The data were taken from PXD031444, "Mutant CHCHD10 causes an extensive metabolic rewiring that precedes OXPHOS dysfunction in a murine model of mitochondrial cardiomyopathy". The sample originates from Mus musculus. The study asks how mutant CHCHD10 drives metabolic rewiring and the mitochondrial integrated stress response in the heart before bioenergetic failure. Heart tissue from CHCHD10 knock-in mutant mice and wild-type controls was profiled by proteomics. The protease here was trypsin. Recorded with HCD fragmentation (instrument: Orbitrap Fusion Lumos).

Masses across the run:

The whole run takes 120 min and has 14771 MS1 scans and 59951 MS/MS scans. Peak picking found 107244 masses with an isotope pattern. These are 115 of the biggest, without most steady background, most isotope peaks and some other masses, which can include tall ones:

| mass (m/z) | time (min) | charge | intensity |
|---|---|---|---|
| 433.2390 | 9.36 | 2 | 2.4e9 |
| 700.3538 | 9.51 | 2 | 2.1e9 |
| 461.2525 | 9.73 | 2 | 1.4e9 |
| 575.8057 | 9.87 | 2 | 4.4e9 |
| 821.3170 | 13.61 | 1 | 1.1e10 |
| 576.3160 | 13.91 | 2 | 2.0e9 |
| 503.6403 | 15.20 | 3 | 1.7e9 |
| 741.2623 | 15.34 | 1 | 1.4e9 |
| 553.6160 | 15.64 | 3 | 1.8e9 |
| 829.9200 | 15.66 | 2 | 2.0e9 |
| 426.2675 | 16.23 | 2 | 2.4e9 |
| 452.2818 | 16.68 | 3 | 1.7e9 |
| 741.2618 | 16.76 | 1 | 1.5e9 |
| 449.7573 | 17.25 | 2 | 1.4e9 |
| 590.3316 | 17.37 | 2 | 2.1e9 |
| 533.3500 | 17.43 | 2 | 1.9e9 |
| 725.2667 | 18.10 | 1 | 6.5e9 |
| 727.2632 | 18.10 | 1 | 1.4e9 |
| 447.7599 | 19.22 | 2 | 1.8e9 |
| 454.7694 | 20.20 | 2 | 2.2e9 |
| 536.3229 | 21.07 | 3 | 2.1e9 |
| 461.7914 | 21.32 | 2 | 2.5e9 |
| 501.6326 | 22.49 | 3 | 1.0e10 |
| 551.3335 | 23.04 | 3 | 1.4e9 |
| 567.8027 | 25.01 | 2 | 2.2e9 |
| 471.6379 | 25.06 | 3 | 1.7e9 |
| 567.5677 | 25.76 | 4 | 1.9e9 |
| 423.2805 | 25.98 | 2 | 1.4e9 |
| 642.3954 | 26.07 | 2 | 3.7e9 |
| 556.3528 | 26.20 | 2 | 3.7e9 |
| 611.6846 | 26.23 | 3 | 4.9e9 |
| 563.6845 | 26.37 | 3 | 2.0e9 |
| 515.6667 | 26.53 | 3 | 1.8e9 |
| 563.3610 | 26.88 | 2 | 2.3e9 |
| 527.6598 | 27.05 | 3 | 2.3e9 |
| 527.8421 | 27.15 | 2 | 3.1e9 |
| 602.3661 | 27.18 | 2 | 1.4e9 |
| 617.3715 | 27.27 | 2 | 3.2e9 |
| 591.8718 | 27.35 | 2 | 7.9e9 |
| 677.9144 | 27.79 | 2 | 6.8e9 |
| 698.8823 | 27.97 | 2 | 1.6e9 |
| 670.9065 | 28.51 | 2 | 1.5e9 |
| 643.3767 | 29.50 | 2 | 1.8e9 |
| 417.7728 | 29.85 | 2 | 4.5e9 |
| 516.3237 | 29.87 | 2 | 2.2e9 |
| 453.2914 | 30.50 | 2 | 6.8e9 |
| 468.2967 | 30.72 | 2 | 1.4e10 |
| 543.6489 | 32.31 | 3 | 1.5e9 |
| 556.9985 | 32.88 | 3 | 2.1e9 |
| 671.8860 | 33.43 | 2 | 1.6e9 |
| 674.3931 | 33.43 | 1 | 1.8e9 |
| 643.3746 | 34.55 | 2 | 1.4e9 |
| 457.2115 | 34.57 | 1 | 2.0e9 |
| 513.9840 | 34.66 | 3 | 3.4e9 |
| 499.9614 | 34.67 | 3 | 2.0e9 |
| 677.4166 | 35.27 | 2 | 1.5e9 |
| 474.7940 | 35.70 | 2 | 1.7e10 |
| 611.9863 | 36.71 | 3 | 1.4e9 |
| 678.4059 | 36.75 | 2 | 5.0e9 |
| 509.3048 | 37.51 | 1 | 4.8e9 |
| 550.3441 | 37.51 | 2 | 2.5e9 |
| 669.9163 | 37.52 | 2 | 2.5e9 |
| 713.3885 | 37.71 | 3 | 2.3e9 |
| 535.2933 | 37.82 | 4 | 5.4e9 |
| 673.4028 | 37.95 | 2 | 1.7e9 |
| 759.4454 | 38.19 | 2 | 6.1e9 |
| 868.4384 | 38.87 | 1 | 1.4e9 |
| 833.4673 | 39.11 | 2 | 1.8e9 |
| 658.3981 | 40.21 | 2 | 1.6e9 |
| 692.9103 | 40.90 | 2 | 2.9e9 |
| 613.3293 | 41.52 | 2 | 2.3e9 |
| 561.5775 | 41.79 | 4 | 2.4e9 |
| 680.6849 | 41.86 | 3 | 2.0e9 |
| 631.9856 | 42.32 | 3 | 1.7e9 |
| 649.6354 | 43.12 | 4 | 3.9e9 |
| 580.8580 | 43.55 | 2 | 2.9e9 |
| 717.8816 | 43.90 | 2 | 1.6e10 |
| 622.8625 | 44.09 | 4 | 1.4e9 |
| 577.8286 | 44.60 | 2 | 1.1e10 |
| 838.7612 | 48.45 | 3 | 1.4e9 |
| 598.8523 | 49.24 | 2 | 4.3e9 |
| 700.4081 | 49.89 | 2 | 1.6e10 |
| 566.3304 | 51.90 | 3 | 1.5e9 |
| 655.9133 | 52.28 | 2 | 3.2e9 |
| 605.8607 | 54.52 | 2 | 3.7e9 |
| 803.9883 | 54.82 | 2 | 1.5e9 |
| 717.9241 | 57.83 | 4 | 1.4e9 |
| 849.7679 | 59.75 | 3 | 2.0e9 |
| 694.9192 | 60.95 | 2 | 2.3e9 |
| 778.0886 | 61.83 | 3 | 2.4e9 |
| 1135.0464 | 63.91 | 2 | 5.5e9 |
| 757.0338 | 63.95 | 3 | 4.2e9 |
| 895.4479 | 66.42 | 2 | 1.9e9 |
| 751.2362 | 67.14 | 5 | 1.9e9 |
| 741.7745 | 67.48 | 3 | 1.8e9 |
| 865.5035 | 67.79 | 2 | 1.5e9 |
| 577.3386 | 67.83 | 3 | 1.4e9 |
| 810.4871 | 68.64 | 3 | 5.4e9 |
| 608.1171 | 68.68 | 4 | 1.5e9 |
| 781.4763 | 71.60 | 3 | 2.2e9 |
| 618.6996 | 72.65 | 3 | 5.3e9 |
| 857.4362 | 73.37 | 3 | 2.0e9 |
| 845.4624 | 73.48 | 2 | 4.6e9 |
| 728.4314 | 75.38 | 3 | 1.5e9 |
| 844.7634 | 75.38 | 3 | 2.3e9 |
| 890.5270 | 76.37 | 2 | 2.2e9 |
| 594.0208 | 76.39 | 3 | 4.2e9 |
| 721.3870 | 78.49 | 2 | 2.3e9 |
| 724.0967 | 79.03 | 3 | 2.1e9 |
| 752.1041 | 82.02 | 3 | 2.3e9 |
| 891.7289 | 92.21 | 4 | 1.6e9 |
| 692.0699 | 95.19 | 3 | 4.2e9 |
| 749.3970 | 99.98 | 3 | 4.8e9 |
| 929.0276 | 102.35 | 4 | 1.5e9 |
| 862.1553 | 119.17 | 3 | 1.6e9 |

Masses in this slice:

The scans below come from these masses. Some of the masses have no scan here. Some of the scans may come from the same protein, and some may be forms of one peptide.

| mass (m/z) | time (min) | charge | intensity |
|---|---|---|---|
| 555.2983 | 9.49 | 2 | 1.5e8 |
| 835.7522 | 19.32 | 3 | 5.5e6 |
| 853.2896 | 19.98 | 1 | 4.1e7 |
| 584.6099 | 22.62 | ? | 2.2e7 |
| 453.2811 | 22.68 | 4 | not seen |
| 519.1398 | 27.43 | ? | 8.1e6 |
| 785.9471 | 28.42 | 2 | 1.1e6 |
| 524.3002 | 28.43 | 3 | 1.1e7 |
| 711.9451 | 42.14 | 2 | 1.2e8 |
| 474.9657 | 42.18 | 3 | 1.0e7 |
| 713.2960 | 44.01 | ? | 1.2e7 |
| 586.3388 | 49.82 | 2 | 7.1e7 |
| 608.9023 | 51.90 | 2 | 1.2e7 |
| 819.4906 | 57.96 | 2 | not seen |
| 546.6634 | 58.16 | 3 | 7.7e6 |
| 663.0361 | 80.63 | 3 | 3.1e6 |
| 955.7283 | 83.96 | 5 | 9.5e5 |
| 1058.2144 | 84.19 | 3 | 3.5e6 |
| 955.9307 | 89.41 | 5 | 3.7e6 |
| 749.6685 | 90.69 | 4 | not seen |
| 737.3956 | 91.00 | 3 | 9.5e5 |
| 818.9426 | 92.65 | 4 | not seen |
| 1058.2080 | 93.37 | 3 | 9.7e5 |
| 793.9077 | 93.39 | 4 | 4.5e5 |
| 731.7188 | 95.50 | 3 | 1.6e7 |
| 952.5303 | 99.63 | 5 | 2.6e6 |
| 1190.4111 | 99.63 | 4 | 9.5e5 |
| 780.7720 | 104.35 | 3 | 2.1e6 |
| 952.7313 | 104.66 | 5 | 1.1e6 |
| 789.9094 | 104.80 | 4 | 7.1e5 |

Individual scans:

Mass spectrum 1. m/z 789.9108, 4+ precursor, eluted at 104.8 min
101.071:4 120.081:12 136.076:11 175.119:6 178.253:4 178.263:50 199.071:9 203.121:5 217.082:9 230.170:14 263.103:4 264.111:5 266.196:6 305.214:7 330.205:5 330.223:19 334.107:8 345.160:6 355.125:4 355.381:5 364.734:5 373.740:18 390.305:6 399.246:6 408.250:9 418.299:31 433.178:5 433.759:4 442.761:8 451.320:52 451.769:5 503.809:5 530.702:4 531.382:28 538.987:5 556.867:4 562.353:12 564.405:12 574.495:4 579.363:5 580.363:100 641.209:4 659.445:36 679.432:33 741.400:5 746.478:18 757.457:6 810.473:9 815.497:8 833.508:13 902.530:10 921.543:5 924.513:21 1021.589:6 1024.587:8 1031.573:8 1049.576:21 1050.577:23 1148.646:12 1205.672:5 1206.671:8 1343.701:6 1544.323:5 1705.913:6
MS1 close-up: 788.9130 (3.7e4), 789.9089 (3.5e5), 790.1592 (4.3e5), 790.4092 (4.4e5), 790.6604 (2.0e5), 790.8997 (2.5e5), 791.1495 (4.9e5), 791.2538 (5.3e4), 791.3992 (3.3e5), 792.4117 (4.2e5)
Possible peptides:
* (+304.21)-ILQSSSEVGYDAM(+15.99)LGDFVNMVEK(+304.21) (prob. 99%)
Protein: 60 kDa heat shock protein, mitochondrial (Hspd1, P63038)
Annotated peaks: 101.07 [imm Q], 120.08 [imm F], 136.08 [imm Y], 199.07 [SE-18 internal], 217.08 [SE internal], 263.10 [DF internal], 305.21 [intact tag], 334.11 [DAM(+15.99) internal], 345.16 [VNM internal], 390.31 [a(1)], 418.30 [b(1)], 433.18 [M(+15.99)LGD internal], 451.32 [y(1)], 531.38 [b(2)], 562.35 [y(2)-18], 580.36 [y(2)], 659.45 [b(3)], 679.43 [y(3)], 746.48 [b(4)], 810.47 [y(4)], 815.50 [b(5)-18], 833.51 [b(5)], 902.53 [b(6)-18], 924.51 [y(5)], 1021.59 [a(7)], 1031.57 [b(7)-18], 1049.58 [b(7)], 1050.58 [b(7) isotope], 1148.65 [b(8)], 1205.67 [b(9)]

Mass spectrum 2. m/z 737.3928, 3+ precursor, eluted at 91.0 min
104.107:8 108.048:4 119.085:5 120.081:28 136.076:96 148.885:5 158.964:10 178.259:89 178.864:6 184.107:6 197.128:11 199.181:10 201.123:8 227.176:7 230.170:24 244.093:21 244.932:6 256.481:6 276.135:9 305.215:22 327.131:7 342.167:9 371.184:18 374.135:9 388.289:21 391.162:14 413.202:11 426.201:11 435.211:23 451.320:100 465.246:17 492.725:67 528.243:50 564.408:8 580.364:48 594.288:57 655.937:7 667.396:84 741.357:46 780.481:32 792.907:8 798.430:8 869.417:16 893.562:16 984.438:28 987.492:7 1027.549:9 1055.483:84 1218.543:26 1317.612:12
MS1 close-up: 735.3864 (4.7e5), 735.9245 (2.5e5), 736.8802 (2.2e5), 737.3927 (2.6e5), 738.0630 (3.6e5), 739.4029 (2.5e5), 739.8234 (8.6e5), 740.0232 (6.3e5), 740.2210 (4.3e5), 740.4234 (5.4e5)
Possible peptides:
* (+304.21)-C(+57.02)EFQDAYVLLSEK(+304.21) (prob. 99%)
Protein: 60 kDa heat shock protein, mitochondrial (Hspd1, P63038)
Annotated peaks: 120.08 [imm F], 136.08 [imm Y], 199.18 [LL-28 internal], 201.12 [LS internal], 227.18 [LL internal], 244.09 [QD internal], 276.14 [FQ internal], 305.22 [intact tag], 391.16 [FQD internal], 451.32 [y(1)], 465.25 [b(1)], 580.36 [y(2)], 594.29 [b(2)], 667.40 [y(3)], 741.36 [b(3)], 780.48 [y(4)], 869.42 [b(4)], 893.56 [y(5)], 984.44 [b(5)], 1055.48 [b(6)], 1218.54 [b(7)], 1317.61 [b(8)]

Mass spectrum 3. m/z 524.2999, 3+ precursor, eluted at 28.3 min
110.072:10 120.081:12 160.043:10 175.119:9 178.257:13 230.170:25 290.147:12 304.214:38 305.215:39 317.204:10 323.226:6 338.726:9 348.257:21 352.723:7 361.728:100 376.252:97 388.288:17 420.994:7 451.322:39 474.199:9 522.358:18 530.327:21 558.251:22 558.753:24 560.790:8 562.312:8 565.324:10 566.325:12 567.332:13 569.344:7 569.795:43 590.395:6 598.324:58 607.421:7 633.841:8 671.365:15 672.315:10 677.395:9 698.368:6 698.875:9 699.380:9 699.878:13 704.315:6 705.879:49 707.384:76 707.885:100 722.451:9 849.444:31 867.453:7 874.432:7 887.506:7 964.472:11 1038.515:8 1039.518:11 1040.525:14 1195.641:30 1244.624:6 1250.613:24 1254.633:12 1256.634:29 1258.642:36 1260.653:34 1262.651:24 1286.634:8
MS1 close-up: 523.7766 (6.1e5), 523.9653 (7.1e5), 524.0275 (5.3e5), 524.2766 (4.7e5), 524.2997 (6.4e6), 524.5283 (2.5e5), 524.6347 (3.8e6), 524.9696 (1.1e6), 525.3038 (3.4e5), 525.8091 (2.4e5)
Possible peptides:
* (+304.21)-APGFGDN(+0.98)RK(+304.21) (prob. 99%)
Protein: 60 kDa heat shock protein, mitochondrial (Hspd1, P63038)
Annotated peaks: 120.08 [imm F], 304.21 [y(2)^2], 305.22 [intact tag], 348.26 [a(1)], 361.73 [y(3)^2], 376.25 [b(1)], 451.32 [y(1)], 474.20 [PGFGD internal], 530.33 [b(3)], 560.79 [b(8)^2], 590.40 [y(2)-17], 598.32 [y(8)^2], 607.42 [y(2)], 677.40 [b(4)], 722.45 [y(3)], 849.44 [b(6)], 964.47 [b(7)], 1195.64 [y(8)]

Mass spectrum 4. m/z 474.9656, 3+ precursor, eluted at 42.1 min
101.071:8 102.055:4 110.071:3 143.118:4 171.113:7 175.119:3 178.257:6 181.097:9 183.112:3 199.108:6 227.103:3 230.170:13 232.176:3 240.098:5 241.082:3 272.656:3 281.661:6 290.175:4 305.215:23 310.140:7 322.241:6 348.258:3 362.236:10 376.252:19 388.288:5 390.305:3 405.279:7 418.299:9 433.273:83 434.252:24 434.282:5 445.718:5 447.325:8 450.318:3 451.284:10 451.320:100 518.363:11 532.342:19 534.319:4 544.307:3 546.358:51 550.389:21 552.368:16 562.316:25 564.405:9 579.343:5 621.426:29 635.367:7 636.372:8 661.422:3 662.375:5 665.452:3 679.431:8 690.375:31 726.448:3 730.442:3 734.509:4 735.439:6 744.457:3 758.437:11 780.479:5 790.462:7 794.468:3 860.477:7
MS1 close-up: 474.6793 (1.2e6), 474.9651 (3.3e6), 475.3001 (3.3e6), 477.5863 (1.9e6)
Possible peptides:
* (+304.21)-QIPTEVK(+304.21) (prob. 99%)
Protein: FUN14 domain-containing protein 2 (Fundc2, Q9D6K8)
Annotated peaks: 101.07 [imm Q], 102.06 [imm E], 171.11 [PT-28 internal], 181.10 [PT-18 internal], 199.11 [PT internal], 305.22 [intact tag], 405.28 [a(1)], 433.27 [b(1)], 451.32 [y(1)], 518.36 [a(2)], 546.36 [b(2)], 550.39 [y(2)], 661.42 [y(3)-18], 679.43 [y(3)], 726.45 [b(4)-18], 744.46 [b(4)], 780.48 [y(4)]

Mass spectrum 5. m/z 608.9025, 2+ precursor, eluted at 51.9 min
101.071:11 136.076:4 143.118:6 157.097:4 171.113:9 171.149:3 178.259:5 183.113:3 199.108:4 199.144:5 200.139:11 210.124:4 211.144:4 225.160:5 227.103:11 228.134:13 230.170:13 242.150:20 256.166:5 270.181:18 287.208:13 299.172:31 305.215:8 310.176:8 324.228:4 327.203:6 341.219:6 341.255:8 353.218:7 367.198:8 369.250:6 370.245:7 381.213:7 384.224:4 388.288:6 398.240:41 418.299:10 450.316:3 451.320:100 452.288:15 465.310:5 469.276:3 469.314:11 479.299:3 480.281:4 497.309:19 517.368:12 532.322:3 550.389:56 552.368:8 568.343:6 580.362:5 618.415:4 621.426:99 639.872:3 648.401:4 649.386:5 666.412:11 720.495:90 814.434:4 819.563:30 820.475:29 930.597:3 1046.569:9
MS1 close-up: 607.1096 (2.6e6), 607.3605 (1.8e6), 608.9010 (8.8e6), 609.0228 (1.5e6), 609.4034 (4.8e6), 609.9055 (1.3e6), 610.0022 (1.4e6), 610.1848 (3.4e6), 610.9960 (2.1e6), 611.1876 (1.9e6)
Possible peptides:
* VGLQVVAVK(+304.21) (prob. 99%)
Protein: 60 kDa heat shock protein, mitochondrial (Hspd1, P63038)
Annotated peaks: 101.07 [imm Q], 143.12 [GL-28 internal], 157.10 [b(2)], 171.11 [GL internal], 171.15 [VV-28 internal], 199.14 [VV internal], 200.14 [QV-28 internal], 228.13 [QV internal], 242.15 [LQ internal], 270.18 [b(3)], 299.17 [GLQ internal], 305.22 [intact tag], 327.20 [QVV internal], 341.22 [LQV internal], 369.25 [VVAV internal], 370.25 [a(4)], 381.21 [b(4)-17], 398.24 [b(4)], 451.32 [y(1)], 469.31 [a(5)], 479.30 [b(5)-18], 480.28 [b(5)-17], 497.31 [b(5)], 550.39 [y(2)], 621.43 [y(3)], 720.50 [y(4)], 819.56 [y(5)], 930.60 [y(6)-17]

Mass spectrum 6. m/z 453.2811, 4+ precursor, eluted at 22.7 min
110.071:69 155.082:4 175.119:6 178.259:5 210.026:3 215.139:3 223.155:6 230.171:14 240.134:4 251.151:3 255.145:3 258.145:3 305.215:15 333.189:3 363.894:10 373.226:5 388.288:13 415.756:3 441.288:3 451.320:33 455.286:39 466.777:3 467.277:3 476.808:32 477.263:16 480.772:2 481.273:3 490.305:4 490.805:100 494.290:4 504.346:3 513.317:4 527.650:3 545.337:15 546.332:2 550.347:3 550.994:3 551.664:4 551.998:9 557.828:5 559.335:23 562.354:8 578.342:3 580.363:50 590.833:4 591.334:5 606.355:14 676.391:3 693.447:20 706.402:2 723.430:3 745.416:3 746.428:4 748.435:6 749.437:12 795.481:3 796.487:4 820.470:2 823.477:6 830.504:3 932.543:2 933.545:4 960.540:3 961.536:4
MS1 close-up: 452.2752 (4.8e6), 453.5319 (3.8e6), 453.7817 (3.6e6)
Possible peptides:
* (+304.21)-GDK(+304.21)AHIEK(+304.21) (prob. 99%)
Protein: 60 kDa heat shock protein, mitochondrial (Hspd1, P63038)
Annotated peaks: 110.07 [imm H], 223.16 [HI-28 internal], 251.15 [HI internal], 305.22 [intact tag], 373.23 [b(5)^3], 415.76 [y(4)^2], 451.32 [y(1)], 455.29 [b(3)^2], 477.26 [b(2)], 490.81 [b(4)^2], 504.35 [K(+304.21)A internal], 559.34 [b(5)^2], 562.35 [y(2)-18], 580.36 [y(2)], 693.45 [y(3)], 830.50 [y(4)]

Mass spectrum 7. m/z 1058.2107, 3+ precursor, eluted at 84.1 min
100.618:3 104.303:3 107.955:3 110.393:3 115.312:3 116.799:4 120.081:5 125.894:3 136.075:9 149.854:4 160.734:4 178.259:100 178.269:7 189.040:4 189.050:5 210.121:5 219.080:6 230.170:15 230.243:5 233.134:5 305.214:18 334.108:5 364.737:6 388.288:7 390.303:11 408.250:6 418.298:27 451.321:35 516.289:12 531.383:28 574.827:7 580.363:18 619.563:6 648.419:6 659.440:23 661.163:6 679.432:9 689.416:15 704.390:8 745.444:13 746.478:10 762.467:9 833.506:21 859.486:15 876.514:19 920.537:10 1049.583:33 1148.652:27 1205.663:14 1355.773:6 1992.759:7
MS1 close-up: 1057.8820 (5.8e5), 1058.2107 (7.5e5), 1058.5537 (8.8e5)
Against scan 1, the neutral mass is about 16.00 Da heavier. The peaks in common include scan 1's b(4), b(5), b(7), b(8), b(9), y(1), y(2) and y(3).
Possible peptides:
* (+304.21)-ILQSSSEVGYDAM(+15.99)LGDFVNM(+15.99)VEK(+304.21) (prob. 99%)
Protein: 60 kDa heat shock protein, mitochondrial (Hspd1, P63038)
Annotated peaks: 120.08 [imm F], 136.08 [imm Y], 219.08 [AM(+15.99) internal], 305.21 [intact tag], 334.11 [DAM(+15.99) internal], 390.30 [a(1)], 418.30 [b(1)], 451.32 [y(1)], 531.38 [b(2)], 580.36 [y(2)], 659.44 [b(3)], 679.43 [y(3)], 746.48 [b(4)], 762.47 [y(4)-64], 833.51 [b(5)], 876.51 [y(5)-64], 920.54 [b(6)], 1049.58 [b(7)], 1148.65 [b(8)], 1205.66 [b(9)]

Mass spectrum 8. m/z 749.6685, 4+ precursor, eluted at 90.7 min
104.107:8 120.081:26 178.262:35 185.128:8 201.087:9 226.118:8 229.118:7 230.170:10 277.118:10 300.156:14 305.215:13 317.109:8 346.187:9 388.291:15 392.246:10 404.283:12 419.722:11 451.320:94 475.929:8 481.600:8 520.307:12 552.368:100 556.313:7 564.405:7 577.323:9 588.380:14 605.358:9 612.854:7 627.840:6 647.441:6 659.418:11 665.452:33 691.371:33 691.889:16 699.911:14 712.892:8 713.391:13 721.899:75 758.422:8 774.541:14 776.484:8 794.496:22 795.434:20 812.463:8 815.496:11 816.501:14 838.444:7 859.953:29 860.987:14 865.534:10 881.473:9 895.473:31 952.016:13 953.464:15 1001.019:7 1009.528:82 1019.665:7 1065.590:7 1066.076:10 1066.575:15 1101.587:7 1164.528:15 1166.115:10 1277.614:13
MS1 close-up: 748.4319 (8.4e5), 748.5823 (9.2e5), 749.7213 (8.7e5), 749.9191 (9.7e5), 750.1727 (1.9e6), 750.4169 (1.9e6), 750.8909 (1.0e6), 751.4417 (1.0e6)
Possible peptides:
* (+304.21)-SQGNFDGK(+304.21)FEALDLAELTK(+304.21) (prob. 99%)
Protein: FUN14 domain-containing protein 2 (Fundc2, Q9D6K8)
Annotated peaks: 120.08 [imm F], 185.13 [AL internal], 201.09 [EA internal], 229.12 [LD internal], 277.12 [FE internal], 300.16 [ALD internal], 305.22 [intact tag], 392.25 [b(1)], 451.32 [y(1)], 520.31 [b(2)], 552.37 [y(2)], 577.32 [b(3)], 605.36 [DGK(+304.21) internal], 647.44 [y(3)-18], 665.45 [y(3)], 691.37 [b(4)], 712.89 [b(8)-18^2], 713.39 [b(8)-17^2], 721.90 [b(8)^2], 776.48 [y(4)-18], 794.50 [y(4)], 795.43 [b(9)^2], 838.44 [b(5)], 859.95 [b(10)^2], 865.53 [y(5)], 895.47 [b(11)^2], 952.02 [b(12)^2], 953.46 [b(6)], 1001.02 [b(13)-17^2], 1009.53 [b(13)^2], 1066.08 [b(14)^2], 1066.58 [b(14)^2 isotope], 1101.59 [b(15)^2], 1166.12 [b(16)^2]

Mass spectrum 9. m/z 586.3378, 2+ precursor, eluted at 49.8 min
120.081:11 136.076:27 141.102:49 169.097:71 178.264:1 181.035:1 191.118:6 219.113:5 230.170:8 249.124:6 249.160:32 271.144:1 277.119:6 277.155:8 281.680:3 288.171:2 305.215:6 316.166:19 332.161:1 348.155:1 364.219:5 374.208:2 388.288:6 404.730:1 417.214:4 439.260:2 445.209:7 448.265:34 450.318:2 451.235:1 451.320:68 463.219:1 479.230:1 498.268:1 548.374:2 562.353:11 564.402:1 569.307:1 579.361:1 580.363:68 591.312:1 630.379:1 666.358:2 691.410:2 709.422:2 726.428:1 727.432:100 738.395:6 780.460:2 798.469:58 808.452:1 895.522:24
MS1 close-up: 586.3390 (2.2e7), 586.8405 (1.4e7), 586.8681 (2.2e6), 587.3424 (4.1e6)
Possible peptides:
* YLPAFEK(+304.21) (prob. 98%)
Protein: Glutathione S-transferase A1 (Gsta1, P13745) (or a close relative)
Annotated peaks: 120.08 [imm F], 136.08 [imm Y], 141.10 [PA-28 internal], 169.10 [PA internal], 191.12 [AF-28 internal], 219.11 [AF internal], 249.12 [FE-28 internal], 249.16 [a(2)], 277.12 [FE internal], 277.16 [b(2)], 305.22 [intact tag], 316.17 [PAF internal], 348.16 [AFE internal], 374.21 [b(3)], 439.26 [y(5)-18^2], 445.21 [PAFE internal], 448.27 [y(5)^2], 451.32 [y(1)], 562.35 [y(2)-18], 580.36 [y(2)], 709.42 [y(3)-18], 727.43 [y(3)], 780.46 [y(4)-18], 798.47 [y(4)], 895.52 [y(5)]

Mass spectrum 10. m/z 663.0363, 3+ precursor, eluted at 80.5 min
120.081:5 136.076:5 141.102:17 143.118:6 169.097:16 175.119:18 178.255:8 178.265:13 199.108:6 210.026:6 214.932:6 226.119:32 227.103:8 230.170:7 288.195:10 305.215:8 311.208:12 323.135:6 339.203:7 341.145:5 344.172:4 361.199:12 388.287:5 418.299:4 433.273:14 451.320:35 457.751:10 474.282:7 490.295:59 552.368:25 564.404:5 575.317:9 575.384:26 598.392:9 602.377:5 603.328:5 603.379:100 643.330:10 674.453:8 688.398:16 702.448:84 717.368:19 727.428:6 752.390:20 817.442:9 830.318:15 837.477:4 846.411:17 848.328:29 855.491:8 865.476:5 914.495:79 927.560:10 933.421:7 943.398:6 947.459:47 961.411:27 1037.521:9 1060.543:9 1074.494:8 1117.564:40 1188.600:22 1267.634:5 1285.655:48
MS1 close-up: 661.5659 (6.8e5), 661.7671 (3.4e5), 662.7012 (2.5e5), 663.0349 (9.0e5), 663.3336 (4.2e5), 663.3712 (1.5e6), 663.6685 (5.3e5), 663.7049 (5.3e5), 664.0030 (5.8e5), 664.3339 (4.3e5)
Possible peptides:
* (+304.21)-QGIVPAGLTENELWR (prob. 99%)
Protein: Sideroflexin-1 (Sfxn1, Q99JR1)
Annotated peaks: 141.10 [PA-28 internal], 169.10 [PA internal], 175.12 [y(1)], 226.12 [PAG internal], 305.22 [intact tag], 339.20 [PAGL internal], 344.17 [y(2)-17], 361.20 [y(2)], 433.27 [b(1)], 474.28 [y(3)], 490.30 [b(2)], 575.38 [a(3)], 603.33 [y(4)], 603.38 [b(3)], 643.33 [y(11)^2], 674.45 [a(4)], 702.45 [b(4)], 717.37 [y(5)], 846.41 [y(6)], 927.56 [b(7)], 947.46 [y(7)], 1060.54 [y(8)], 1117.56 [y(9)], 1188.60 [y(10)], 1267.63 [y(11)-18], 1285.66 [y(11)]

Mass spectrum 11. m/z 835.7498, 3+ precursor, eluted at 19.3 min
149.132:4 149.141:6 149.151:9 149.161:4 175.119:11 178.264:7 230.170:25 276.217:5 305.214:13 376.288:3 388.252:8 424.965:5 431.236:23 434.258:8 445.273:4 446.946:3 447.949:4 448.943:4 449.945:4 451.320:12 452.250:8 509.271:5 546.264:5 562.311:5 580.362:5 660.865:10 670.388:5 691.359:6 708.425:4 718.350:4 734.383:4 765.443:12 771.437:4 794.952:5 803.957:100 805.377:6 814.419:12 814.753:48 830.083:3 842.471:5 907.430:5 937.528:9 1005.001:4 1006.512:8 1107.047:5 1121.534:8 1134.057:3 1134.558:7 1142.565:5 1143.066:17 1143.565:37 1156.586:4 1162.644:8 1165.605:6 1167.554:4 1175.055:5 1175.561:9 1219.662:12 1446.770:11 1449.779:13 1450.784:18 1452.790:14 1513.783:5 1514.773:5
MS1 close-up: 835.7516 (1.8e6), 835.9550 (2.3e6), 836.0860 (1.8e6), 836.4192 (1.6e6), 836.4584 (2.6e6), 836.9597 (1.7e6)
Possible peptides:
* (+304.21)-EQESEVDM(+15.99)K(+304.21)SATDNAAR (prob. 99%)
Protein: NADH dehydrogenase [ubiquinone] iron-sulfur protein 8, mitochondrial (Ndufs8, Q8K3J1)
Annotated peaks: 175.12 [y(1)], 305.21 [intact tag], 431.24 [y(4)], 434.26 [b(1)], 546.26 [y(5)], 562.31 [b(2)], 691.36 [b(3)], 718.35 [y(7)], 805.38 [y(8)], 814.42 [parent-64^3], 830.08 [parent-17^3], 907.43 [b(5)], 1006.51 [b(6)], 1121.53 [b(7)], 1219.66 [y(9)-18]
Apparently also in the isolation window: (+304.21)-M(+15.99)GPGATAGGAEK(+304.21), 2+, precursor 835.95. Ions: 451.32 [y(1)], 509.27 [b(2)], 580.36 [y(2)], 708.43 [y(4)], 734.38 [b(5)], 765.44 [y(5)], 937.53 [y(7)], 1162.64 [y(10)]

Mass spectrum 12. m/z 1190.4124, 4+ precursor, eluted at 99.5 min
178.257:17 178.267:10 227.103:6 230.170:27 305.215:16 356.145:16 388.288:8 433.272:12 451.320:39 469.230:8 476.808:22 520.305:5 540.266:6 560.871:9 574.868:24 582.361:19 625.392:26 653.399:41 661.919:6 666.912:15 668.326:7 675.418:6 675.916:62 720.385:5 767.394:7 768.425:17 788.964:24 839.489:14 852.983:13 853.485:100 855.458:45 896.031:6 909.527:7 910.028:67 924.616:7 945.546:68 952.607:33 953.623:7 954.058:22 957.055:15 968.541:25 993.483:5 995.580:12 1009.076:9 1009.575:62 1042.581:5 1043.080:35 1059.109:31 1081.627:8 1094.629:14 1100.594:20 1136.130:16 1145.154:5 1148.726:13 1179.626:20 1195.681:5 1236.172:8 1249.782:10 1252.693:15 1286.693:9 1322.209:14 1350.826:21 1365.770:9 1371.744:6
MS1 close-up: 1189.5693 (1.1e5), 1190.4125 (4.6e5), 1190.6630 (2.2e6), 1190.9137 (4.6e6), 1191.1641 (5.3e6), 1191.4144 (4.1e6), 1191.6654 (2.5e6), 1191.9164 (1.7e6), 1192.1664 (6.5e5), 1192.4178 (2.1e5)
Possible peptides:
* (+304.21)-QSK(+304.21)PVTTPEEIAQVATISANGDK(+304.21)DIGNIISDAMK(+304.21) (prob. 99%)
Protein: 60 kDa heat shock protein, mitochondrial (Hspd1, P63038)
Annotated peaks: 227.10 [PE internal], 305.22 [intact tag], 356.15 [PEE internal], 433.27 [b(1)], 451.32 [y(1)], 469.23 [PEEI internal], 476.81 [b(3)^2], 520.31 [b(2)], 540.27 [PEEIA internal], 574.87 [b(5)^2], 582.36 [y(2)], 625.39 [b(6)^2], 653.40 [y(3)], 666.91 [b(7)-18^2], 668.33 [PEEIAQ internal], 675.92 [b(7)^2], 720.39 [GDK(+304.21)D internal], 768.43 [y(4)], 788.96 [b(9)^2], 853.49 [b(10)^2], 855.46 [y(5)], 910.03 [b(11)^2], 924.62 [a(3)], 945.55 [b(12)^2], 952.61 [b(3)], 957.06 [y(12)^2], 968.54 [y(6)], 1009.58 [b(13)^2], 1043.08 [y(14)^2], 1059.11 [b(14)^2], 1081.63 [y(7)], 1094.63 [b(15)^2], 1145.15 [b(16)^2], 1148.73 [b(5)], 1249.78 [b(6)], 1252.69 [y(9)], 1350.83 [b(7)], 1365.77 [y(10)]

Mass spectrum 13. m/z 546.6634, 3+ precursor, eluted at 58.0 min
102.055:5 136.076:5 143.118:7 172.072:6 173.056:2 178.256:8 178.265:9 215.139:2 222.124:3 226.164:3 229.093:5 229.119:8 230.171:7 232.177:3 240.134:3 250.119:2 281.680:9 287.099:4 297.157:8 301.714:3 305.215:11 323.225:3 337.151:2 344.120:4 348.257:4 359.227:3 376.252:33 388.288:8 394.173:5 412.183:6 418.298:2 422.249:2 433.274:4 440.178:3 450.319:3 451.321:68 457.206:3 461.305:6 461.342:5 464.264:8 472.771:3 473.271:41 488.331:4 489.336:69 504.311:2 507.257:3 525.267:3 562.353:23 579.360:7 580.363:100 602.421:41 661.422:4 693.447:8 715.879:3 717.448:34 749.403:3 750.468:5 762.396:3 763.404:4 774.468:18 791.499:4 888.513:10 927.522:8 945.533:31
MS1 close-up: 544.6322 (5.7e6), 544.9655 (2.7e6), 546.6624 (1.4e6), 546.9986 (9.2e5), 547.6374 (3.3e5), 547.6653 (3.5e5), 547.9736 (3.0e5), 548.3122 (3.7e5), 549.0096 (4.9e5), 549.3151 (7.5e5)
Possible peptides:
* (+304.21)-AILDGNGLEK(+304.21) (prob. 99%)
Protein: Prostaglandin reductase 2 (Ptgr2, Q8VDQ1)
Annotated peaks: 102.06 [imm E], 172.07 [GN internal], 173.06 [DG internal], 226.16 [y(1)^2], 229.09 [GNG internal], 229.12 [LD internal], 281.68 [y(2)-18^2], 287.10 [DGN internal], 305.22 [intact tag], 344.12 [DGNG internal], 348.26 [a(1)], 376.25 [b(1)], 451.32 [y(1)], 461.34 [a(2)], 489.34 [b(2)], 562.35 [y(2)-18], 580.36 [y(2)], 602.42 [b(3)], 693.45 [y(3)], 717.45 [b(4)], 750.47 [y(4)], 774.47 [b(5)], 888.51 [b(6)], 927.52 [b(7)-18], 945.53 [b(7)]

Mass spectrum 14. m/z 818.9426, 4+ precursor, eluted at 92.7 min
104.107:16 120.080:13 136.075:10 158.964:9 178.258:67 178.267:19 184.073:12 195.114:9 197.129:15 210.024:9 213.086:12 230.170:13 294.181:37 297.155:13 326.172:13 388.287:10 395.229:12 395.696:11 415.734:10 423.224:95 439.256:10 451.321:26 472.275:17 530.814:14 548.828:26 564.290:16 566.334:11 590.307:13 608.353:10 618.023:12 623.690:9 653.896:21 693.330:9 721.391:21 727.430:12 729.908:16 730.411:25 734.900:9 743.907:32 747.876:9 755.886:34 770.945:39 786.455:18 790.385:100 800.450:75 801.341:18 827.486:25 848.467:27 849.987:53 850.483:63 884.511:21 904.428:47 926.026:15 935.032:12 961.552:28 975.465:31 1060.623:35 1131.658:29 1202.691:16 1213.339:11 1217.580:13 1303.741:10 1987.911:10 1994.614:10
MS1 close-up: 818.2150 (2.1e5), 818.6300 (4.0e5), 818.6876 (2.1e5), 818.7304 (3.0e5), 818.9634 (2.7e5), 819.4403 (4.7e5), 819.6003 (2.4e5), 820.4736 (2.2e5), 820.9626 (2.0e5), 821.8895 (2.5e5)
Possible peptides:
* (+304.21)-EAIETIVAAM(+15.99)SNLVPPVELANPENQFR (prob. 90%)
Protein: Guanine nucleotide-binding protein G(s) subunit alpha isoforms XLas (Gnas, Q6R0H7)
Annotated peaks: 120.08 [imm F], 294.18 [VPP internal], 326.17 [PVE internal], 395.70 [y(6)^2], 423.22 [PPVE internal], 439.26 [PVEL internal], 564.29 [y(4)], 693.33 [y(5)], 755.89 [y(13)^2], 790.39 [y(6)], 848.47 [b(5)], 904.43 [y(7)], 961.55 [b(6)], 975.47 [y(8)], 1060.62 [b(7)], 1131.66 [b(8)], 1202.69 [b(9)], 1217.58 [y(10)]

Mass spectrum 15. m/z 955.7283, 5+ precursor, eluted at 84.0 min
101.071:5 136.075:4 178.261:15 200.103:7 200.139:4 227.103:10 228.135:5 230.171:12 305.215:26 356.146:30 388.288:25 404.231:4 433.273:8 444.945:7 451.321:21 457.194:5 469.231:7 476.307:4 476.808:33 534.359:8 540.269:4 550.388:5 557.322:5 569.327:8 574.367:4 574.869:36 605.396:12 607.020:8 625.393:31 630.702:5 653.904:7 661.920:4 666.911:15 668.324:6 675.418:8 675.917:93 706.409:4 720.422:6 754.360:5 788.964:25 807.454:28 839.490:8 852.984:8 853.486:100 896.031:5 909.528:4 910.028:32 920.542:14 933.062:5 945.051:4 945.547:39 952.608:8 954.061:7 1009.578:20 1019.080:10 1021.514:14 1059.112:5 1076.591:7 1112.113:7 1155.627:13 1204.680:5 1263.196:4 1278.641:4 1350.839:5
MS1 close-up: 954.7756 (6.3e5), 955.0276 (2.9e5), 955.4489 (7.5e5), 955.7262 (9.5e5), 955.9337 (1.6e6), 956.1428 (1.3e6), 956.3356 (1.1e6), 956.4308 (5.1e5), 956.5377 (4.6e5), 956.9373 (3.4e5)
Relative to scan 12, this peptide measures about 15.98 Da heavier. The peaks in common include that scan's b(7)^2, b(9)^2, b(10)^2, b(11)^2, b(12)^2, b(13)^2, b(14)^2 and y(1).
Possible peptides:
* (+304.21)-QSK(+304.21)PVTTPEEIAQVATISANGDK(+304.21)DIGNIISDAM(+15.99)K(+304.21) (prob. 90%)
Protein: 60 kDa heat shock protein, mitochondrial (Hspd1, P63038)
Annotated peaks: 101.07 [imm Q], 200.10 [AQ internal], 200.14 [QV-28 internal], 227.10 [PE internal], 228.14 [QV internal], 305.22 [intact tag], 356.15 [PEE internal], 433.27 [b(1)], 451.32 [y(1)], 457.19 [TPEE internal], 469.23 [PEEI internal], 476.81 [b(3)^2], 534.36 [y(2)-64], 540.27 [PEEIA internal], 574.87 [b(5)^2], 605.40 [y(3)-64], 625.39 [b(6)^2], 666.91 [b(7)-18^2], 668.32 [PEEIAQ internal], 675.92 [b(7)^2], 720.42 [y(4)-64], 788.96 [b(9)^2], 807.45 [y(5)-64], 853.49 [b(10)^2], 910.03 [b(11)^2], 920.54 [y(6)-64], 945.55 [b(12)^2], 952.61 [b(3)], 1009.58 [b(13)^2], 1059.11 [b(14)^2], 1204.68 [y(9)-64]

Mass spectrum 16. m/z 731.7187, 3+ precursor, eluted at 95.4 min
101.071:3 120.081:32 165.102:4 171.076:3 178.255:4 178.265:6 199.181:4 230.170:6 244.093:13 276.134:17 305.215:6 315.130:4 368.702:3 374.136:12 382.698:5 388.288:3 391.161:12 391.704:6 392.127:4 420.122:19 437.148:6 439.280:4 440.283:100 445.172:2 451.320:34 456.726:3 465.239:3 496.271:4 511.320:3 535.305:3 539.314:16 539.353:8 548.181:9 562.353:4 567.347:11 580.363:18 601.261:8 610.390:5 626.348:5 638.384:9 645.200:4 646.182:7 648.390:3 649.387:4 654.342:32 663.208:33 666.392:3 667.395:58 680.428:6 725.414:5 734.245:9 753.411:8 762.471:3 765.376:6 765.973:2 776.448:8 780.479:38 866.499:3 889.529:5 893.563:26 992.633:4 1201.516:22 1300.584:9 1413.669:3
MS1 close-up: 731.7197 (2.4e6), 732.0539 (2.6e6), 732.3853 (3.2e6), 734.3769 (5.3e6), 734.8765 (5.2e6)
Against scan 2, this peptide measures about 17.02 Da lighter. The peaks in common include that scan's y(1), y(2), y(3), y(4) and y(5). Shifted by that mass: scan 2's b(7) to 1201.52, b(8) to 1300.58.
Possible peptides:
* (+304.21)-C(+57.02)EFQ(-17.03)DAYVLLSEK(+304.21) (prob. 65%)
Protein: 60 kDa heat shock protein, mitochondrial (Hspd1, P63038), if the peptide is right
Annotated peaks: 120.08 [imm F], 305.22 [intact tag], 374.14 [FQ(-17.03)D internal], 445.17 [FQ(-17.03)DA internal], 451.32 [y(1)], 562.35 [y(2)-18], 580.36 [y(2)], 649.39 [y(3)-18], 667.40 [y(3)], 762.47 [y(4)-18], 780.48 [y(4)], 893.56 [y(5)], 992.63 [y(6)], 1201.52 [b(7)], 1300.58 [b(8)], 1413.67 [b(9)]

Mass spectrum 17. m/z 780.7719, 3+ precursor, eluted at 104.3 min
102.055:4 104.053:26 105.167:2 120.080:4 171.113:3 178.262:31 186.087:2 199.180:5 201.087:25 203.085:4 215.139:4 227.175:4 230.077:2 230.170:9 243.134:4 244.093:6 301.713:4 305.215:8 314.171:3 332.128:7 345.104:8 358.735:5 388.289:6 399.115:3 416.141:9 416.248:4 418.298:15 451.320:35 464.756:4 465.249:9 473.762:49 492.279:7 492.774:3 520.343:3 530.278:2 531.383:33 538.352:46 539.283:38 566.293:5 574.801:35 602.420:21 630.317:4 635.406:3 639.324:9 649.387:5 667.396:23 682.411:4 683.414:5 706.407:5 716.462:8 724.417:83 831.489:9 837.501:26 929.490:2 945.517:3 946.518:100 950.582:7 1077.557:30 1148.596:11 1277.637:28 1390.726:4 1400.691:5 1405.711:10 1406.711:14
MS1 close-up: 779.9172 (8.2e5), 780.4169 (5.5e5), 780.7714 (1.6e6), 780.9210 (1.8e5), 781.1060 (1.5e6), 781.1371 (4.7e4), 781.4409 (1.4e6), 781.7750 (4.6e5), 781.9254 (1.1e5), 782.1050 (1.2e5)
Possible peptides:
* (+304.21)-LIANDDMAELLLGESK(+304.21) (prob. 99%)
Protein: Tetratricopeptide repeat protein 7B (Ttc7b, E9Q6P5)
Annotated peaks: 102.06 [imm E], 104.05 [imm M], 171.11 [LG internal], 186.09 [AN internal], 199.18 [LL-28 internal], 201.09 [AE internal], 203.09 [MA internal], 215.14 [EL-28 internal], 227.18 [LL internal], 230.08 [ND internal], 243.13 [EL internal], 305.22 [intact tag], 314.17 [AEL internal], 332.13 [MAE internal], 345.10 [NDD internal], 416.14 [ANDD internal], 418.30 [b(1)], 451.32 [y(1)], 520.34 [y(2)-18], 531.38 [b(2)], 538.35 [y(2)], 602.42 [b(3)], 649.39 [y(3)-18], 667.40 [y(3)], 706.41 [y(4)-18], 716.46 [b(4)], 724.42 [y(4)], 831.49 [b(5)], 837.50 [y(5)], 929.49 [b(6)-17], 946.52 [b(6)], 950.58 [y(6)], 1077.56 [b(7)], 1148.60 [b(8)], 1277.64 [b(9)], 1390.73 [b(10)]

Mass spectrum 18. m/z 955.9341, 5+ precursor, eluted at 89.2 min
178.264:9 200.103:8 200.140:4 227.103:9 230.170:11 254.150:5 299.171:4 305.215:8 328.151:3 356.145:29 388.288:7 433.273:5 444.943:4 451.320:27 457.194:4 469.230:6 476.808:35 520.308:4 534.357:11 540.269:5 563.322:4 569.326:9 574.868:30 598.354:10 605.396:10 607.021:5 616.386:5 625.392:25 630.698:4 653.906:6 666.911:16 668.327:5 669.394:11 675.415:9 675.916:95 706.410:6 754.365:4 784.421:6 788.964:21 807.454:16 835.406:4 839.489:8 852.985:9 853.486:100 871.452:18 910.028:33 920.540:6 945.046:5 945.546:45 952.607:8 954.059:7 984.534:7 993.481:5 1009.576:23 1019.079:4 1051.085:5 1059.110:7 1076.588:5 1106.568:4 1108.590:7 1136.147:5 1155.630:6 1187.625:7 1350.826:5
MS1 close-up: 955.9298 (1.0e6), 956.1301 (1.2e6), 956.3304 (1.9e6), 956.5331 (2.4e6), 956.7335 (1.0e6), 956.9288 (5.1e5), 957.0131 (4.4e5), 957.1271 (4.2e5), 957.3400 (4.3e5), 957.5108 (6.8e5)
Against scan 15, this peptide measures about 1.03 Da heavier. The peaks in common include scan 15's b(7)^2, b(9)^2, b(10)^2, b(11)^2, b(12)^2, b(13)^2, b(14)^2 and y(1).
Possible peptides:
* (+304.21)-QSK(+304.21)PVTTPEEIAQVATISAN(+0.98)GDK(+304.21)DIGNIISDAM(+15.99)K(+304.21) (prob. 80%)
* (+304.21)-QSK(+304.21)PVTTPEEIAQVATISANGDK(+304.21)DIGNIISDAM(+15.99)K(+304.21) via the M+1 peak (prob. 10%)
The extra dalton could be deamidation or an isotope peak.
Protein: 60 kDa heat shock protein, mitochondrial (Hspd1, P63038)
Annotated peaks, taking the likeliest candidate: 200.10 [AQ internal], 227.10 [PE internal], 299.17 [AQV internal], 305.22 [intact tag], 328.15 [TPE internal], 356.15 [PEE internal], 433.27 [b(1)], 451.32 [y(1)], 457.19 [TPEE internal], 469.23 [PEEI internal], 476.81 [b(3)^2], 520.31 [b(2)], 534.36 [y(2)-64], 540.27 [PEEIA internal], 574.87 [b(5)^2], 598.35 [y(2)], 605.40 [y(3)-64], 616.39 [b(6)-18^2], 625.39 [b(6)^2], 666.91 [b(7)-18^2], 668.33 [PEEIAQ internal], 669.39 [y(3)], 675.92 [b(7)^2], 784.42 [y(4)], 788.96 [b(9)^2], 807.45 [y(5)-64], 853.49 [b(10)^2], 871.45 [y(5)], 910.03 [b(11)^2], 920.54 [y(6)-64], 945.55 [b(12)^2], 952.61 [b(3)], 984.53 [y(6)], 1009.58 [b(13)^2], 1019.08 [y(14)-64^2], 1051.09 [y(14)^2], 1059.11 [b(14)^2], 1076.59 [y(15)-64^2], 1108.59 [y(15)^2], 1136.15 [b(16)-18^2], 1155.63 [y(17)-64^2], 1187.63 [y(17)^2], 1350.83 [b(7)]

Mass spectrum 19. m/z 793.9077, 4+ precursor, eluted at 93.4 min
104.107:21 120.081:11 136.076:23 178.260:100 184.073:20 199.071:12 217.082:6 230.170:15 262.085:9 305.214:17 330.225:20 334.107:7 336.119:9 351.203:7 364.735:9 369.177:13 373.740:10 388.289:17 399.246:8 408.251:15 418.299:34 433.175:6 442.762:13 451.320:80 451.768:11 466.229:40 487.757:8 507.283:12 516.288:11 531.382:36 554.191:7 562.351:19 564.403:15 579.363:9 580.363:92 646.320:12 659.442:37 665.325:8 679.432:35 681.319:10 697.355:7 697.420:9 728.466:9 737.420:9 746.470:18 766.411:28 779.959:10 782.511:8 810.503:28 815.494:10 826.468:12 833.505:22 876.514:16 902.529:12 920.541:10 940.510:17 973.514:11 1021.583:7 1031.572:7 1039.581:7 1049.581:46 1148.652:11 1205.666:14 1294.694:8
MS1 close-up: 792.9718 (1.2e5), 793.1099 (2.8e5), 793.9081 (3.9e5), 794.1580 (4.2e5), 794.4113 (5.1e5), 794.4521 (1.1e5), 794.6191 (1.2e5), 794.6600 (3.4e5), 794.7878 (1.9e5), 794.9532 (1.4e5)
The same neutral mass as scan 7, in a different charge state, but 9 min later. Recurring here: scan 7's b(5), b(6), b(7), b(8), b(9), y(1), y(2) and y(3).
Possible peptides:
* (+304.21)-ILQSSSEVGYDAM(+15.99)LGDFVNM(+15.99)VEK(+304.21) (prob. 99%)
Protein: 60 kDa heat shock protein, mitochondrial (Hspd1, P63038)
Annotated peaks: 120.08 [imm F], 136.08 [imm Y], 199.07 [SE-18 internal], 217.08 [SE internal], 262.09 [NM(+15.99) internal], 305.21 [intact tag], 334.11 [DAM(+15.99) internal], 336.12 [GYD internal], 418.30 [b(1)], 433.18 [M(+15.99)LGD internal], 451.32 [y(1)], 531.38 [b(2)], 562.35 [y(2)-18], 580.36 [y(2)], 659.44 [b(3)], 679.43 [y(3)], 728.47 [b(4)-18], 746.47 [b(4)], 815.49 [b(5)-18], 826.47 [y(4)], 833.51 [b(5)], 876.51 [y(5)-64], 902.53 [b(6)-18], 920.54 [b(6)], 940.51 [y(5)], 1021.58 [a(7)], 1031.57 [b(7)-18], 1039.58 [y(6)], 1049.58 [b(7)], 1148.65 [b(8)], 1205.67 [b(9)], 1294.69 [y(9)-64]

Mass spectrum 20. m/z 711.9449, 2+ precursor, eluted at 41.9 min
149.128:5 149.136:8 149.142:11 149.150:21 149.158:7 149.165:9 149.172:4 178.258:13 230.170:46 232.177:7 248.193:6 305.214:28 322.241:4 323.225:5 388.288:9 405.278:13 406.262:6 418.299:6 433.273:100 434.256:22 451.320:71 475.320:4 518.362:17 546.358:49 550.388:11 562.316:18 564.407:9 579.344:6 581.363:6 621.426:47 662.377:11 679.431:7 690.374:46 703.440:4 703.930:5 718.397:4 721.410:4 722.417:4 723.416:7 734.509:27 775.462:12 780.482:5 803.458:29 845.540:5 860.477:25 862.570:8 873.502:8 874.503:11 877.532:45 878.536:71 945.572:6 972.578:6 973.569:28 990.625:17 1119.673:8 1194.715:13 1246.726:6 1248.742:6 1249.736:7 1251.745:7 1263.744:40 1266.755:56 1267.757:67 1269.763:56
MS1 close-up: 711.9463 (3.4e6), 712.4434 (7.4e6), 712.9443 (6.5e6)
The same neutral mass as scan 4, at another charge and at about the same time. Recurring here: scan 4's b(1), b(2), y(1), y(2), y(3) and y(4).
Possible peptides:
* (+304.21)-QIPTEVK(+304.21) (prob. 99%)
Protein: FUN14 domain-containing protein 2 (Fundc2, Q9D6K8)
Annotated peaks: 305.21 [intact tag], 405.28 [a(1)], 433.27 [b(1)], 451.32 [y(1)], 518.36 [a(2)], 546.36 [b(2)], 550.39 [y(2)], 679.43 [y(3)], 780.48 [y(4)], 873.50 [b(5)], 877.53 [y(5)], 972.58 [b(6)], 990.63 [y(6)]

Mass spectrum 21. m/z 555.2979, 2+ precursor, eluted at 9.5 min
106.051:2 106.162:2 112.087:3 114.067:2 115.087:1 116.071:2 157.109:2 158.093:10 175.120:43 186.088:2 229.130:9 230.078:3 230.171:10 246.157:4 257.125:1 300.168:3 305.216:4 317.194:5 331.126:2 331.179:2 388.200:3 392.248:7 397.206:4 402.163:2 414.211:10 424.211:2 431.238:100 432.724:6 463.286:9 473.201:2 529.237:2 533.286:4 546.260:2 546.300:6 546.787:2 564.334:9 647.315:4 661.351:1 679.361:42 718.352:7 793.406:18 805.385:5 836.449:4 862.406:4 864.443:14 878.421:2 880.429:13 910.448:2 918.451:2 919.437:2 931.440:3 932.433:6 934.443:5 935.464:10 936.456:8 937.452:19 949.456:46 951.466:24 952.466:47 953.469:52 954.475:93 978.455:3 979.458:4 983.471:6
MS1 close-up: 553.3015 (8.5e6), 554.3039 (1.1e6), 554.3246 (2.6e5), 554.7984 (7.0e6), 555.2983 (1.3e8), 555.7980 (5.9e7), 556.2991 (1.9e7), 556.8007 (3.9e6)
Relative to scan 11, this peptide measures about 1395.65 Da lighter. The peaks in common include scan 11's y(1), y(4), y(5) and y(7).
Possible peptides:
* (+304.21)-SATDNAAR (prob. 99%)
Protein: NADH dehydrogenase [ubiquinone] iron-sulfur protein 8, mitochondrial (Ndufs8, Q8K3J1)
Annotated peaks: 112.09 [imm R-17], 157.11 [y(1)-18], 158.09 [y(1)-17], 175.12 [y(1)], 186.09 [NA internal], 229.13 [y(2)-17], 230.08 [DN internal], 246.16 [y(2)], 257.13 [NAA internal], 300.17 [y(3)-17], 305.22 [intact tag], 317.19 [y(3)], 331.13 [TDN internal], 392.25 [b(1)], 402.16 [ATDN internal], 414.21 [y(4)-17], 431.24 [y(4)], 463.29 [b(2)], 529.24 [y(5)-17], 546.26 [y(5)], 546.30 [parent-18^2], 546.79 [parent-17^2], 564.33 [b(3)], 647.32 [y(6)], 661.35 [b(4)-18], 679.36 [b(4)], 718.35 [y(7)], 793.41 [b(5)], 836.45 [a(6)], 864.44 [b(6)], 918.45 [b(7)-17]

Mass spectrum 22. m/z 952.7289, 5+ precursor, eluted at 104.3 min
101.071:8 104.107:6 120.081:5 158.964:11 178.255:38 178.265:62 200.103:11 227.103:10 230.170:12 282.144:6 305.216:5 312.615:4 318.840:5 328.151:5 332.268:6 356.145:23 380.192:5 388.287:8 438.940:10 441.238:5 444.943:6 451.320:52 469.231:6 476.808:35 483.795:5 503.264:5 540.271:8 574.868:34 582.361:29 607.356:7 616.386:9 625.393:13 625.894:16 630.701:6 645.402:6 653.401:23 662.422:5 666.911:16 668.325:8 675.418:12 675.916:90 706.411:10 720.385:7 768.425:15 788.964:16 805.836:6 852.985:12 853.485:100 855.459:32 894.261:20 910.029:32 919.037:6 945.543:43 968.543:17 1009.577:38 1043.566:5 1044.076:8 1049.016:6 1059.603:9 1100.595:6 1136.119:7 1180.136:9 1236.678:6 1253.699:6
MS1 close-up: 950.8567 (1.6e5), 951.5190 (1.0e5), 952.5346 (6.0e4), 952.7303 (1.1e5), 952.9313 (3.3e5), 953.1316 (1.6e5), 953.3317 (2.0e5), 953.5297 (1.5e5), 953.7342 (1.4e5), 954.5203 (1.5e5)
Compared with scan 12, this peptide measures about 0.99 Da heavier. Shared peaks include scan 12's b(12)^2, b(13)^2, y(1), y(2), y(3), y(4), y(5) and y(6).
Possible peptides:
* (+304.21)-QSK(+304.21)PVTTPEEIAQVATISAN(+0.98)GDK(+304.21)DIGNIISDAMK(+304.21) (prob. 70%)
* (+304.21)-QSK(+304.21)PVTTPEEIAQVATISANGDK(+304.21)DIGN(+0.98)IISDAMK(+304.21) (prob. 25%)
Too few site-determining ions to place the modification firmly.
Protein: 60 kDa heat shock protein, mitochondrial (Hspd1, P63038)
Annotated peaks, taking the likeliest candidate: 101.07 [imm Q], 200.10 [AQ internal], 227.10 [PE internal], 305.22 [intact tag], 328.15 [TPE internal], 356.15 [PEE internal], 451.32 [y(1)], 469.23 [PEEI internal], 476.81 [b(3)^2], 540.27 [PEEIA internal], 574.87 [b(5)^2], 582.36 [y(2)], 616.39 [b(6)-18^2], 625.39 [b(6)^2], 625.89 [b(6)^2 isotope], 653.40 [y(3)], 666.91 [b(7)-18^2], 668.33 [PEEIAQ internal], 675.92 [b(7)^2], 720.39 [N(+0.98)GDK(+304.21) internal], 768.43 [y(4)], 788.96 [b(9)^2], 853.49 [b(10)^2], 855.46 [y(5)], 910.03 [b(11)^2], 945.54 [b(12)^2], 968.54 [y(6)], 1009.58 [b(13)^2], 1100.60 [y(15)^2], 1136.12 [y(16)^2]

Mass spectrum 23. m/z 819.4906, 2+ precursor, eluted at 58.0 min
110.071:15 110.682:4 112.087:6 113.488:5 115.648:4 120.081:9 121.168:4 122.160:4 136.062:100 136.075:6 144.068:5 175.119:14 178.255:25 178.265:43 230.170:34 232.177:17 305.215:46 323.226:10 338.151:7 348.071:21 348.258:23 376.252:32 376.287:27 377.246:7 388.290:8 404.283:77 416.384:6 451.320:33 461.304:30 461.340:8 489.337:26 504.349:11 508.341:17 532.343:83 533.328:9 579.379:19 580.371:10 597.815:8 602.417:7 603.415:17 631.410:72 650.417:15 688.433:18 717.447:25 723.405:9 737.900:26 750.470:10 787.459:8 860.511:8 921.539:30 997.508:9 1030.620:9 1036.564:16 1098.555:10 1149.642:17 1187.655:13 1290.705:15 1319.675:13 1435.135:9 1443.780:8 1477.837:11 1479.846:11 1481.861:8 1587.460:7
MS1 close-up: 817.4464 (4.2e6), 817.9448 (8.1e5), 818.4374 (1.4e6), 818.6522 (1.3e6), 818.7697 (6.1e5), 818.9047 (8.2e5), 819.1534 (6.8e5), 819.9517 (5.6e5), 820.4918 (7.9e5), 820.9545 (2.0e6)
Same neutral mass as scan 13, at another charge and at about the same time. Shared peaks include scan 13's b(1), b(2), b(3), b(4), y(1), y(2) and y(4).
Possible peptides:
* (+304.21)-AILDGNGLEK(+304.21) (prob. 99%)
Protein: Prostaglandin reductase 2 (Ptgr2, Q8VDQ1)
Annotated peaks: 305.22 [intact tag], 348.26 [a(1)], 376.25 [b(1)], 451.32 [y(1)], 461.34 [a(2)], 489.34 [b(2)], 580.37 [y(2)], 602.42 [b(3)], 717.45 [b(4)], 750.47 [y(4)], 921.54 [y(6)], 1036.56 [y(7)], 1149.64 [y(8)], 1187.66 [b(9)]

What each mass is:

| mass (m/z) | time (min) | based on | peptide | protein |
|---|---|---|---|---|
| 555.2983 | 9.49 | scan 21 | (+304.21)-SATDNAAR | Ndufs8 |
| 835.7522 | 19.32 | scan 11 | (+304.21)-EQESEVDM(+15.99)K(+304.21)SATDNAAR | Ndufs8 |
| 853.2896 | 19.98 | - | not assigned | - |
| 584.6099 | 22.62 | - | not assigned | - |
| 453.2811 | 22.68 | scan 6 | (+304.21)-GDK(+304.21)AHIEK(+304.21) | Hspd1 |
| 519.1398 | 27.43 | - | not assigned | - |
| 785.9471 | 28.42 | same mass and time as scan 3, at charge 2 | (+304.21)-APGFGDN(+0.98)RK(+304.21) | Hspd1 |
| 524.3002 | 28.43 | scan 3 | (+304.21)-APGFGDN(+0.98)RK(+304.21) | Hspd1 |
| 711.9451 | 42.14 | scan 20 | (+304.21)-QIPTEVK(+304.21) | Fundc2 |
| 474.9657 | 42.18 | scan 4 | (+304.21)-QIPTEVK(+304.21) | Fundc2 |
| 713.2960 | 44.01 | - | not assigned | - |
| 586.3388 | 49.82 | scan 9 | YLPAFEK(+304.21) | Gsta1 (or a close relative) |
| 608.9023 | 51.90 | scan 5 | VGLQVVAVK(+304.21) | Hspd1 |
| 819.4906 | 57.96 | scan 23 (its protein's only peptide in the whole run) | (+304.21)-AILDGNGLEK(+304.21) | Ptgr2 (rests on one peptide) |
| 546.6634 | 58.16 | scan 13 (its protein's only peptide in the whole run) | (+304.21)-AILDGNGLEK(+304.21) | Ptgr2 (rests on one peptide) |
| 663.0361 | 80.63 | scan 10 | (+304.21)-QGIVPAGLTENELWR | Sfxn1 |
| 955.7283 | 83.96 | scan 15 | (+304.21)-QSK(+304.21)PVTTPEEIAQVATISANGDK(+304.21)DIGNIISDAM(+15.99)K(+304.21) | Hspd1 |
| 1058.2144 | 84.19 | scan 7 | (+304.21)-ILQSSSEVGYDAM(+15.99)LGDFVNM(+15.99)VEK(+304.21) | Hspd1 |
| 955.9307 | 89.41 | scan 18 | (+304.21)-QSK(+304.21)PVTTPEEIAQVATISAN(+0.98)GDK(+304.21)DIGNIISDAM(+15.99)K(+304.21) (uncertain) | Hspd1 |
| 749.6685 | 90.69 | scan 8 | (+304.21)-SQGNFDGK(+304.21)FEALDLAELTK(+304.21) | Fundc2 |
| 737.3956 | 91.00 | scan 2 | (+304.21)-C(+57.02)EFQDAYVLLSEK(+304.21) | Hspd1 |
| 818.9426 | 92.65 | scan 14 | (+304.21)-EAIETIVAAM(+15.99)SNLVPPVELANPENQFR | Gnas |
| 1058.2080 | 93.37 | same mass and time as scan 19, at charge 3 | (+304.21)-ILQSSSEVGYDAM(+15.99)LGDFVNM(+15.99)VEK(+304.21) | Hspd1 |
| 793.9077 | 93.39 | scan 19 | (+304.21)-ILQSSSEVGYDAM(+15.99)LGDFVNM(+15.99)VEK(+304.21) | Hspd1 |
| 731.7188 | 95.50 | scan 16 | (+304.21)-C(+57.02)EFQ(-17.03)DAYVLLSEK(+304.21) (uncertain) | Hspd1, if the peptide is right |
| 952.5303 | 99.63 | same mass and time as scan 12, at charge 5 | (+304.21)-QSK(+304.21)PVTTPEEIAQVATISANGDK(+304.21)DIGNIISDAMK(+304.21) | Hspd1 |
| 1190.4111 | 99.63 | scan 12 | (+304.21)-QSK(+304.21)PVTTPEEIAQVATISANGDK(+304.21)DIGNIISDAMK(+304.21) | Hspd1 |
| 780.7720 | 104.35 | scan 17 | (+304.21)-LIANDDMAELLLGESK(+304.21) | Ttc7b |
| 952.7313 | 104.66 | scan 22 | (+304.21)-QSK(+304.21)PVTTPEEIAQVATISAN(+0.98)GDK(+304.21)DIGNIISDAMK(+304.21) (site uncertain) | Hspd1 |
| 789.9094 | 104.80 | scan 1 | (+304.21)-ILQSSSEVGYDAM(+15.99)LGDFVNMVEK(+304.21) | Hspd1 |

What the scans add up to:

- Scans 1, 2, 3, 5, 6, 7, 12, 15, 18, 19 and 22: 6 peptides of 60 kDa heat shock protein, mitochondrial (Hspd1, P63038). These scans cover residues 158-191, 237-249, 293-310, 362-369 and 494-516 of its 573 residues. Scan 16 may belong here too.
- Scans 4, 8 and 20: 2 peptides of FUN14 domain-containing protein 2 (Fundc2, Q9D6K8). These scans cover residues 5-23 and 115-121 of its 151 residues.
- Scans 11 and 21: 2 peptides of NADH dehydrogenase [ubiquinone] iron-sulfur protein 8, mitochondrial (Ndufs8, Q8K3J1). These scans cover residues 43-59 of its 212 residues.